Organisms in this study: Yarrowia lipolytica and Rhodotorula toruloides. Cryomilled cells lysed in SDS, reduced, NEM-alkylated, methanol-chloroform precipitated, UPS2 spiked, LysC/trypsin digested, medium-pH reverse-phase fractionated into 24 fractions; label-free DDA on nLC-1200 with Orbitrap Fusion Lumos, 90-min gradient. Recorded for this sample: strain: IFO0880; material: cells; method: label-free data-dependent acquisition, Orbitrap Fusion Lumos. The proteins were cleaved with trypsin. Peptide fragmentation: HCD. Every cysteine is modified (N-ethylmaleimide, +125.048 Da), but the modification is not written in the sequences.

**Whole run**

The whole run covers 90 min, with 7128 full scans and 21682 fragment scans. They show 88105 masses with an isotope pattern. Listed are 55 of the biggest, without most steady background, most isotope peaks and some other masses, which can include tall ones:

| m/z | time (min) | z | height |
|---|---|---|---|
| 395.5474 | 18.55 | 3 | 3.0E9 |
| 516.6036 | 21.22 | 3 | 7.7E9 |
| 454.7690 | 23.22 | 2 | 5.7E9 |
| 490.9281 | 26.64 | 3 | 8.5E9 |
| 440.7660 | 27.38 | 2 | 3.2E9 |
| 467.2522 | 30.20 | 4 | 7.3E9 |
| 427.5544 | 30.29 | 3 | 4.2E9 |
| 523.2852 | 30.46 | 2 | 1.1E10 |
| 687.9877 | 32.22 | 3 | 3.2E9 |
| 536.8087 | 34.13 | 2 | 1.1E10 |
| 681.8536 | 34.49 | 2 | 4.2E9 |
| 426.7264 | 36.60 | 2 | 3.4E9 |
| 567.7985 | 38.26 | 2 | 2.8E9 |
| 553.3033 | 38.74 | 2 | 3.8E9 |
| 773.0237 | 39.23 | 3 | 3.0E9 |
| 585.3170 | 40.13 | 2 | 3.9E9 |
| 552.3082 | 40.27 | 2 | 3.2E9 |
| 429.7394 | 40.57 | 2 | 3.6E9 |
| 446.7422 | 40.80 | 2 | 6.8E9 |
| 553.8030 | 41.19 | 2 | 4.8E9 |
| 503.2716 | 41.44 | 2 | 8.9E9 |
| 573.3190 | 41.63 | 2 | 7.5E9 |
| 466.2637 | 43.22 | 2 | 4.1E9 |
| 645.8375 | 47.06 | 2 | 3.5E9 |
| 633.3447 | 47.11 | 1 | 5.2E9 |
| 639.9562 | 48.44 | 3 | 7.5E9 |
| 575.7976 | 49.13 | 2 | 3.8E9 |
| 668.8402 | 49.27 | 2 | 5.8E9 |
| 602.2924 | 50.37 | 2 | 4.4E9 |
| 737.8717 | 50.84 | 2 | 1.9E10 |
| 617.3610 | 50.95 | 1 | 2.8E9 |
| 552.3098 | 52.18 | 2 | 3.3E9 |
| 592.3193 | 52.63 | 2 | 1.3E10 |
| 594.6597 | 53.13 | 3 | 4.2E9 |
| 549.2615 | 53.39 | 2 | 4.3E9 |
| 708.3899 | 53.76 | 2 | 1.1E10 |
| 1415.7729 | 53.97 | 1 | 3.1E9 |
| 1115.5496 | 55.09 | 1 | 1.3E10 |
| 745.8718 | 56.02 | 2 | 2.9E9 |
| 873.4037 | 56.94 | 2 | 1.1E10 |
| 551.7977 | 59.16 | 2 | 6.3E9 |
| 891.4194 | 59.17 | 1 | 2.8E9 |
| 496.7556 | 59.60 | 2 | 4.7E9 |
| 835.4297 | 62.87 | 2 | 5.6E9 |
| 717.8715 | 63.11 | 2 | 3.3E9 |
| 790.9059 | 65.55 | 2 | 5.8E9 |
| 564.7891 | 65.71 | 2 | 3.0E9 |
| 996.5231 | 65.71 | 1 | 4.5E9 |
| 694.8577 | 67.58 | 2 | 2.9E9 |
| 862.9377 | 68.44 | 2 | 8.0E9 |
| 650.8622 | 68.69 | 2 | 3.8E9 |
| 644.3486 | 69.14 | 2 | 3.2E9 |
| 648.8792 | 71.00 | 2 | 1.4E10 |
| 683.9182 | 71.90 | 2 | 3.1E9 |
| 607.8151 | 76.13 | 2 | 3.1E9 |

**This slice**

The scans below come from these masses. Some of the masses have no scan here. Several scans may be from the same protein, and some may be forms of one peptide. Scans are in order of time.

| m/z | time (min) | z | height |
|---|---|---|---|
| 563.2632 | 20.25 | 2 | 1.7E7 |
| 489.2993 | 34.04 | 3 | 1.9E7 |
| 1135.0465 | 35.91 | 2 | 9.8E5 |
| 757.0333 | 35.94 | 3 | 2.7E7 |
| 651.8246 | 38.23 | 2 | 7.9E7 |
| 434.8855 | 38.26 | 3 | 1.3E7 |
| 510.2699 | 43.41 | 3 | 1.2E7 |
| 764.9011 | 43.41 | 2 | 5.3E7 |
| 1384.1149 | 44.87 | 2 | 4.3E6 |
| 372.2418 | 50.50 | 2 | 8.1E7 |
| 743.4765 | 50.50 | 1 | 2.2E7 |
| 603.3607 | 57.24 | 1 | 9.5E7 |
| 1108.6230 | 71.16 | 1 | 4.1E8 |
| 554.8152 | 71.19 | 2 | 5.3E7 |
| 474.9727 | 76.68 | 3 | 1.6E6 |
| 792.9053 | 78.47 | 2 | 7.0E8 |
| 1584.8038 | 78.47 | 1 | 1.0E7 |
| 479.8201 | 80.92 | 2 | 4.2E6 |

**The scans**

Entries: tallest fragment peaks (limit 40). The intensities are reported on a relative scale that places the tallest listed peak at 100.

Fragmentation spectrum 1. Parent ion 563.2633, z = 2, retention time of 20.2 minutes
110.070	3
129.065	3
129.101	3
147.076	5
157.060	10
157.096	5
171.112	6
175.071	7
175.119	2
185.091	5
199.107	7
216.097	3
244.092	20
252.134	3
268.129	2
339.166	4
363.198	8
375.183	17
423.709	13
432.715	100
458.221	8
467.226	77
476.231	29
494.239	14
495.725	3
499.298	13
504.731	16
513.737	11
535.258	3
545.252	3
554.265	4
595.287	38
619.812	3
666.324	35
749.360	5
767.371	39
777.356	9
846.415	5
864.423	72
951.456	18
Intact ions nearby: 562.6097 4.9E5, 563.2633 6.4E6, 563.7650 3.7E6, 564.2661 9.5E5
Interpreted peaks: y1 +R = 175.119, y3 +ST = 363.198, y4 +M = 494.239, y5 +T = 595.287, y6 +A = 666.324, y7 +T = 767.371, y8 +P = 864.423, y8(2+) = 432.715, y9 +S = 951.456, y9(2+) = 476.231, b2 +SS = 175.071, y7-H2O = 749.360, y7-H2O(2+) = 375.183, y8-H2O = 846.415, y8-H2O(2+) = 423.709, y9-H2O(2+) = 467.226, b2-H2O = 157.060, b3-H2O = 244.092, a2 = 147.076, int(SP-CO) = 157.096, int(PT-CO) = 171.112, int(SP) = 185.091, int(PT) = 199.107
Likeliest peptide: SSSPTATMSTR (99%)

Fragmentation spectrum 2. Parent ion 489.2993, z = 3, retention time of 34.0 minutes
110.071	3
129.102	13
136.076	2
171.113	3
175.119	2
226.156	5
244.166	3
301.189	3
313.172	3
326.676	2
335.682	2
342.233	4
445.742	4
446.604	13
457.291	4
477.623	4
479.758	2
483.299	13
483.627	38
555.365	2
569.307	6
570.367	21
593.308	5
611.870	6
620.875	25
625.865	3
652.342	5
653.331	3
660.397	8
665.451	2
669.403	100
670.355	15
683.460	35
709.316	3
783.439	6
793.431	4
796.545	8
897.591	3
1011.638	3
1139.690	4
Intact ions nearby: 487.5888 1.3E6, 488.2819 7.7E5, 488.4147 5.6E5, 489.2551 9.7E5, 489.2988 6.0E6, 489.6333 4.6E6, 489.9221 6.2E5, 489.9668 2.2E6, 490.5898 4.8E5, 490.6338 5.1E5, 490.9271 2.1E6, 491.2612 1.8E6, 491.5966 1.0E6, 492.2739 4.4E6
Interpreted peaks: y2 +PK = 244.166, y3 +G = 301.189, y4 +R = 457.291, y6 +LL = 683.460, y6(2+) = 342.233, y7 +L = 796.545, y8 +T = 897.591, y9 +N = 1011.638, y11 +GA = 1139.690, y12(2+) +T = 620.875, y13(2+) +P = 669.403, y13(3+) = 446.604, b2 +KP = 226.156, b6 = 569.307, b7 +T = 670.355, b7(2+) = 335.682, b8 +L = 783.439, b12(2+) = 611.870, b13(2+) +P = 660.397, y1-H2O = 129.102, b7-H2O = 652.342, b7-NH3 = 653.331, b7-H2O(2+) = 326.676, prec-H2O(3+) = 483.299, prec-NH3(3+) = 483.627
Likeliest peptide: KPTGANTLLLRGPK (99%)

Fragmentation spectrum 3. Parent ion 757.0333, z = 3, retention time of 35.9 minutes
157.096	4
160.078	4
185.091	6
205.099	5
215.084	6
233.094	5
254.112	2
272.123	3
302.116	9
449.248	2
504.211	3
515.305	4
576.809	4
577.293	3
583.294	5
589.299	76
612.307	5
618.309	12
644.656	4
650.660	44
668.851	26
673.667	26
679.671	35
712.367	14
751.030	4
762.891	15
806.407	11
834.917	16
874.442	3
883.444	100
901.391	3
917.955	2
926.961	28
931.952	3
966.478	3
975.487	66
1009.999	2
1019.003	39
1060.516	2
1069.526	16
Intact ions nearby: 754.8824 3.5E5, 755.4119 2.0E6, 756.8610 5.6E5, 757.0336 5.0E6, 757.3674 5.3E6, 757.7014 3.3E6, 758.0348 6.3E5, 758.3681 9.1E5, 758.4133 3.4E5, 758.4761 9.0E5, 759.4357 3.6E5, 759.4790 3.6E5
Interpreted peaks: y4 = 515.305, y8(2+) = 449.248, y11(2+) +PAS = 576.809, y13(2+) +PS = 668.851, y14(2+) +S = 712.367, y15(2+) +T = 762.891, y16(2+) +S = 806.407, y17(2+) +G = 834.917, y18(2+) +P = 883.444, y19(2+) +S = 926.961, y20(2+) +P = 975.487, y20(3+) = 650.660, y21(2+) +S = 1019.003, y21(3+) = 679.671, y22(2+) +T = 1069.526, b2 +MT = 233.094, b5 +SPS = 504.211, y18-H2O(2+) = 874.442, y19-H2O(2+) = 917.955, y20-H2O(2+) = 966.478, y21-H2O(2+) = 1009.999, y22-H2O(2+) = 1060.516, b2-H2O = 215.084, b3-H2O = 302.116, a2 = 205.099, prec-H2O(3+) = 751.030, int(SP-CO) = 157.096, int(SP) = 185.091, int(SPS-H2O) = 254.112, int(SPS) = 272.123
Likeliest peptide: MTSPSPGSTSPSPASPGLDRPSR (99%)

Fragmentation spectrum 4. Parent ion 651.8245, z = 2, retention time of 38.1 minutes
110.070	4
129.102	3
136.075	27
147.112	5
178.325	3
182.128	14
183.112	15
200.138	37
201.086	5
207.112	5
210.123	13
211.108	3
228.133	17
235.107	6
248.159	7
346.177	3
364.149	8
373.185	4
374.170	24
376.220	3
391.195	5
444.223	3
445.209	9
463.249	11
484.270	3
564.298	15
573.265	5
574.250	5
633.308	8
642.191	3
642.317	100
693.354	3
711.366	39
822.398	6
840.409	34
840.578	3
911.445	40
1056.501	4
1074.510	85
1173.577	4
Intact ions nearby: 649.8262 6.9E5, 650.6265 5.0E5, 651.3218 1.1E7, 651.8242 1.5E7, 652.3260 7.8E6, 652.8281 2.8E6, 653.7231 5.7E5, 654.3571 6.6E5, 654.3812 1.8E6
Interpreted peaks: y1 +K = 147.112, y2 +T = 248.159, y3 +Q = 376.220, y4 +S = 463.249, y5 +T = 564.298, y6 +F = 711.366, y7 +E = 840.409, y8 +A = 911.445, y9 +Y = 1074.510, y10 +V = 1173.577, b2 +QV = 228.133, b3 +Y = 391.195, y1-H2O = 129.102, y6-H2O = 693.354, y7-H2O = 822.398, y9-H2O = 1056.501, b2-H2O = 210.123, b2-NH3 = 211.108, b3-H2O = 373.185, b3-NH3 = 374.170, b4-H2O = 444.223, b4-NH3 = 445.209, b5-H2O = 573.265, b5-NH3 = 574.250, a2 = 200.138, prec-H2O(2+) = 642.317, int(AE) = 201.086, int(YA-CO) = 207.112, int(YA) = 235.107, int(YAE) = 364.149, imm Y = 136.075
Likeliest peptide: QVYAEFTSQTK isolated at M+1 (99%)

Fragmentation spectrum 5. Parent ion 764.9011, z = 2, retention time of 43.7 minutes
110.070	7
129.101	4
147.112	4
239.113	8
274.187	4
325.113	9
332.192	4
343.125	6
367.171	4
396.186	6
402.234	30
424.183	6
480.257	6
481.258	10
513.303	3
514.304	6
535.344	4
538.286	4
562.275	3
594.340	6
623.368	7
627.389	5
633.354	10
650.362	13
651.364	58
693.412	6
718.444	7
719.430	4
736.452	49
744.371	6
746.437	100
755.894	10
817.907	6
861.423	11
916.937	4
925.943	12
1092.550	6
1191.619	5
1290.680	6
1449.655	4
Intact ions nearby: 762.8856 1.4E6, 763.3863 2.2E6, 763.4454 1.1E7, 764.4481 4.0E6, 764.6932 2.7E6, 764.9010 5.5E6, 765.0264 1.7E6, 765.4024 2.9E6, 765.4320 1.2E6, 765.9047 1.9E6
Interpreted peaks: y2 +VR = 274.187, y10 = 1092.550, y11 +V = 1191.619, y12 +V = 1290.680, b2 +HT = 239.113, prec-H2O(2+) = 755.894, imm H = 110.070
Likeliest peptide: HTVVTVSTVTDDVR (90%)

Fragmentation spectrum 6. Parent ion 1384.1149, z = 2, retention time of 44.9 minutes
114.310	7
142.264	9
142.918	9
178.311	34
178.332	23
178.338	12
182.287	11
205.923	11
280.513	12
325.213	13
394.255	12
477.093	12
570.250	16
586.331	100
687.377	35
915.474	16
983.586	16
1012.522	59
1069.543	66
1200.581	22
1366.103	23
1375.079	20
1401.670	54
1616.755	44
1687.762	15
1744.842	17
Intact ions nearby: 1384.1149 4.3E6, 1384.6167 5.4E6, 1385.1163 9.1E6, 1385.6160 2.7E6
Interpreted peaks: y6 = 586.331, y7 +T = 687.377, y9 +PM = 915.474, y10 +P = 1012.522, y11 +G = 1069.543, y12 +M = 1200.581, y15 +GGS = 1401.670, y18 +GSA = 1616.755, y19 +A = 1687.762, y20 +G = 1744.842, b7-H2O = 570.250
Likeliest peptide: EAAGTGTSSSSSGAGSAGGSMGPPMTPGSAVR (90%)

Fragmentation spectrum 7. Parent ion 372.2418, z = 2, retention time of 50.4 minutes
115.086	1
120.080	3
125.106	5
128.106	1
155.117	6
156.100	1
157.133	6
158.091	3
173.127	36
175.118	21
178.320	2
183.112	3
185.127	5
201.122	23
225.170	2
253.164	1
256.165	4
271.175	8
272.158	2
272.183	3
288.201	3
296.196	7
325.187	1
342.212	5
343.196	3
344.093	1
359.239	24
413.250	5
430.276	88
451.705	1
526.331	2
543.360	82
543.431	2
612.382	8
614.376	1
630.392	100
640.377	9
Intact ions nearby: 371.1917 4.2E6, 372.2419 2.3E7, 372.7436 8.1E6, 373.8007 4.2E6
Interpreted peaks: y1 +R = 175.118, y2 +L = 288.201, y3 +A = 359.239, y4 +A = 430.276, y5 +I = 543.360, y5(2+) = 272.183, y6 +S = 630.392, b2 +LS = 201.122, y1-NH3 = 158.091, y2-NH3 = 271.175, y3-NH3 = 342.212, y4-NH3 = 413.250, y5-NH3 = 526.331, y6-H2O = 612.382, b2-H2O = 183.112, b3-H2O = 296.196, a2 = 173.127, int(IA-CO) = 157.133, int(IA) = 185.127, int(IAA) = 256.165, int(SIA) = 272.158, int(SIAA) = 343.196
Likeliest peptide: LSIAALR (99%)

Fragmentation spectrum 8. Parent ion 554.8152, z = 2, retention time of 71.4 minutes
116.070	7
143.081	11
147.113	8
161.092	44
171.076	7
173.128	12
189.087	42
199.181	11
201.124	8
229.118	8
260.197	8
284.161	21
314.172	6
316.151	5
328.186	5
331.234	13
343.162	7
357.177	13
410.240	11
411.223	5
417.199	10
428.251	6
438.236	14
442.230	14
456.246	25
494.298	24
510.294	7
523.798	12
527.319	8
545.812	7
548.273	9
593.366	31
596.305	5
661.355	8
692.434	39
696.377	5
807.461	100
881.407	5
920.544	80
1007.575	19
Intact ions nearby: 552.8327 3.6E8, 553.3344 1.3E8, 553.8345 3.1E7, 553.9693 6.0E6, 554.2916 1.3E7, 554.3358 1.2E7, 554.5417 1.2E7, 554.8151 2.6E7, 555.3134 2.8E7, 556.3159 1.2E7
Interpreted peaks: y1 +K = 147.113, y2 +L = 260.197, y3 +A = 331.234, y4 +Y = 494.298, y5 +V = 593.366, y6 +V = 692.434, y7 +D = 807.461, y8 +L = 920.544, y9 +S = 1007.575, b2 +TS = 189.087, b4 +LD = 417.199, b2-H2O = 171.076, b3-H2O = 284.161, a2 = 161.092, prec-H2O(2+) = 545.812, int(SL-CO) = 173.128, int(SL) = 201.124, int(LD) = 229.118, int(DVV) = 314.172, int(SLD) = 316.151, int(LDV) = 328.186
Likeliest peptide: TSLDVVYALK (99%)

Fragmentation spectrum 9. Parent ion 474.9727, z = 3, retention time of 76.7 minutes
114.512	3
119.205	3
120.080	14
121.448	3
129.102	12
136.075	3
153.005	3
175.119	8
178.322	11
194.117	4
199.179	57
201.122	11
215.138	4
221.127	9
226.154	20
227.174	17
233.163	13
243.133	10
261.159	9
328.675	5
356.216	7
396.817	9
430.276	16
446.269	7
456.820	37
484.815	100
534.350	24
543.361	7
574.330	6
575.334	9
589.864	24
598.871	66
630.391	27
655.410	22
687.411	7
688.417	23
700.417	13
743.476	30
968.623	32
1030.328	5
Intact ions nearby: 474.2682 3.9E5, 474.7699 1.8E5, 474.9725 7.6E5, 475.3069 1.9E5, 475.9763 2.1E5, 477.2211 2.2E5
Relative to scan 7, this peptide measures about 679.43 Da heavier. Recurring here: that scan's y1, y4, y5 and y6.
Interpreted peaks: y1 +R = 175.119, y4 +AAL = 430.276, y5 +I = 543.361, y6 +S = 630.391, y7 +L = 743.476, y9 +PK = 968.623, y9(2+) = 484.815, y10(2+) +V = 534.350, y11(2+) +E = 598.871, y12(2+) +L = 655.410, b2 +LL = 227.174, b3 +E = 356.216, y11-H2O(2+) = 589.864, a2 = 199.179, int(LS) = 201.122, int(LE-CO) = 215.138, int(PK) = 226.154, int(LE) = 243.133
Likeliest peptide: LLEVPKLSIAALR (99%)

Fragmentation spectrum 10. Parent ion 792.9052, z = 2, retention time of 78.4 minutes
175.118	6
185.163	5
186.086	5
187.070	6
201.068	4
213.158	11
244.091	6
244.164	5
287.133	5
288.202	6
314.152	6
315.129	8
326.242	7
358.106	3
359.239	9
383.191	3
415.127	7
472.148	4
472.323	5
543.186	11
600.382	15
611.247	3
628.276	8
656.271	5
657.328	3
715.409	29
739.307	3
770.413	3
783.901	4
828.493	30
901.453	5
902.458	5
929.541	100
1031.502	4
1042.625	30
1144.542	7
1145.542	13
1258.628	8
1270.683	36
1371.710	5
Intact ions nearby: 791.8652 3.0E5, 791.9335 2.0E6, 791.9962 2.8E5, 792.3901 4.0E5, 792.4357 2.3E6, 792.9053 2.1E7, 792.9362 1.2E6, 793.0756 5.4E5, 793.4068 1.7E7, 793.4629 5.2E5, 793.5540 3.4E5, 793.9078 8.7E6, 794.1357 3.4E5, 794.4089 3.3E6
Interpreted peaks: y1 +R = 175.118, y2 +L = 288.202, y3 +A = 359.239, y4 +L = 472.323, y5 +Q = 600.382, y6 +D = 715.409, y7 +L = 828.493, y8 +T = 929.541, y9 +I = 1042.625, y10 +C = 1270.683, b3 +AGG = 186.086, b4 +E = 315.129, b5 +C = 543.186, b6 +I = 656.271, b7-H2O = 739.307, a4 = 287.133, a6 = 628.276, prec-H2O(2+) = 783.901, int(GE) = 187.070, int(DQ) = 244.091, int(EC) = 358.106, int(GEC) = 415.127, int(GGEC) = 472.148
Likeliest peptide: AGGECITLDQLALR (99%)

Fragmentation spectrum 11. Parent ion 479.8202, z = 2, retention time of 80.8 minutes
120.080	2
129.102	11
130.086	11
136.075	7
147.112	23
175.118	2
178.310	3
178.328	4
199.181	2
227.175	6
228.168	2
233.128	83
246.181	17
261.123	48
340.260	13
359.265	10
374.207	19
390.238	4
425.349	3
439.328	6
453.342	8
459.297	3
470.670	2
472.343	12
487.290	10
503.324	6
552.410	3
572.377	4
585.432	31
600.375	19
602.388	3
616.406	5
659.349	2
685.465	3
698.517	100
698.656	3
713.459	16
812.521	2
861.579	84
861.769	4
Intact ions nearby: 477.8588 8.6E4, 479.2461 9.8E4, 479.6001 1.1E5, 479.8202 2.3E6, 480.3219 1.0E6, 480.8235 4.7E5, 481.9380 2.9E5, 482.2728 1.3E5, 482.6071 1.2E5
Interpreted peaks: y1 +K = 147.112, y2 +V = 246.181, y3 +L = 359.265, y5 +LL = 585.432, y6 +L = 698.517, y7 +Y = 861.579, b2 +PY = 261.123, b3 +L = 374.207, b4 +L = 487.290, b5 +L = 600.375, b6 +L = 713.459, b7 +V = 812.521, y1-H2O = 129.102, y1-NH3 = 130.086, y4-NH3(2+) = 228.168, a2 = 233.128, a4 = 459.297, a5 = 572.377, a6 = 685.465, int(LL-CO) = 199.181, int(LL) = 227.175, int(LLL) = 340.260, int(YLL) = 390.238, int(LLLV) = 439.328, int(LLLL) = 453.342, int(YLLL) = 503.324, imm Y = 136.075
Likeliest peptide: PYLLLLVK (99%)

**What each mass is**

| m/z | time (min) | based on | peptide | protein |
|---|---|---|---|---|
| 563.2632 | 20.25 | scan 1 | SSSPTATMSTR | BY PROTMAP: gi|472587370|gb|EMS24869.1| actin-interacting protein 3 [Rhodosporidium toruloides NP11] gi|647401299|emb|CDR47439.1| RHTO0S14e03708g1_1 [Rhodosporidium toruloides] (A0A0K3CAE6) |
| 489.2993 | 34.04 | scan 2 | KPTGANTLLLRGPK | 60S ribosomal protein l18 (A0A511KJW4) |
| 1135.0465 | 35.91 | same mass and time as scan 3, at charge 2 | MTSPSPGSTSPSPASPGLDRPSR | BY PROTMAP: gi|472587370|gb|EMS24869.1| actin-interacting protein 3 [Rhodosporidium toruloides NP11] gi|647401299|emb|CDR47439.1| RHTO0S14e03708g1_1 [Rhodosporidium toruloides] (A0A0K3CAE6) |
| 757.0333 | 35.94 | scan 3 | MTSPSPGSTSPSPASPGLDRPSR | BY PROTMAP: gi|472587370|gb|EMS24869.1| actin-interacting protein 3 [Rhodosporidium toruloides NP11] gi|647401299|emb|CDR47439.1| RHTO0S14e03708g1_1 [Rhodosporidium toruloides] (A0A0K3CAE6) |
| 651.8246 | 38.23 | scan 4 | QVYAEFTSQTK isolated at M+1 | BY PROTMAP: gi|472587370|gb|EMS24869.1| actin-interacting protein 3 [Rhodosporidium toruloides NP11] gi|647401299|emb|CDR47439.1| RHTO0S14e03708g1_1 [Rhodosporidium toruloides] (A0A0K3CAE6) |
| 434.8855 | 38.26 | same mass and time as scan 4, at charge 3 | QVYAEFTSQTK isolated at M+1 | BY PROTMAP: gi|472587370|gb|EMS24869.1| actin-interacting protein 3 [Rhodosporidium toruloides NP11] gi|647401299|emb|CDR47439.1| RHTO0S14e03708g1_1 [Rhodosporidium toruloides] (A0A0K3CAE6) |
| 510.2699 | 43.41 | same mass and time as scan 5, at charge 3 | HTVVTVSTVTDDVR | 60S ribosomal protein l18 (A0A511KJW4) |
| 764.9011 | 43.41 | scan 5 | HTVVTVSTVTDDVR | 60S ribosomal protein l18 (A0A511KJW4) |
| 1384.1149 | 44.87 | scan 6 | EAAGTGTSSSSSGAGSAGGSMGPPMTPGSAVR | BY PROTMAP: gi|472587370|gb|EMS24869.1| actin-interacting protein 3 [Rhodosporidium toruloides NP11] gi|647401299|emb|CDR47439.1| RHTO0S14e03708g1_1 [Rhodosporidium toruloides] (A0A0K3CAE6) |
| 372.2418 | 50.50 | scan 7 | LSIAALR | 60S ribosomal protein l18 (A0A511KJW4) |
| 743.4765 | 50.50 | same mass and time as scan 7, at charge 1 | LSIAALR | 60S ribosomal protein l18 (A0A511KJW4) |
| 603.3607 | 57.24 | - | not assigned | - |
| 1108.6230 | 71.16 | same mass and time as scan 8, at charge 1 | TSLDVVYALK | Histone H4 (A0A511KE98) |
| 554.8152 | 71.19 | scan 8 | TSLDVVYALK | Histone H4 (A0A511KE98) |
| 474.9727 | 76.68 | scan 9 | LLEVPKLSIAALR | 60S ribosomal protein l18 (A0A511KJW4) |
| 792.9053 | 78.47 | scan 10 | AGGECITLDQLALR | 60S ribosomal protein l18 (A0A511KJW4) |
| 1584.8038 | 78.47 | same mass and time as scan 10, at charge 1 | AGGECITLDQLALR | 60S ribosomal protein l18 (A0A511KJW4) |
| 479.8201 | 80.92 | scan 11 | PYLLLLVK | 60S ribosomal protein l18 (A0A511KJW4) |

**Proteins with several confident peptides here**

- Scans 1, 3, 4 and 6: 4 peptides of BY PROTMAP: gi|472587370|gb|EMS24869.1| actin-interacting protein 3 [Rhodosporidium toruloides NP11] gi|647401299|emb|CDR47439.1| RHTO0S14e03708g1_1 [Rhodosporidium toruloides] (FGENESH: predicted gene_2.652, A0A0K3CAE6). These scans cover residues 10-20, 156-187, 401-423 and 800-810 of its 1061 residues.
- Scans 2, 5, 7, 9, 10 and 11: 6 peptides of 60S ribosomal protein l18 (Rt10032_c12g4689, A0A511KJW4). These scans cover residues 44-51, 102-128 and 140-167 of its 208 residues.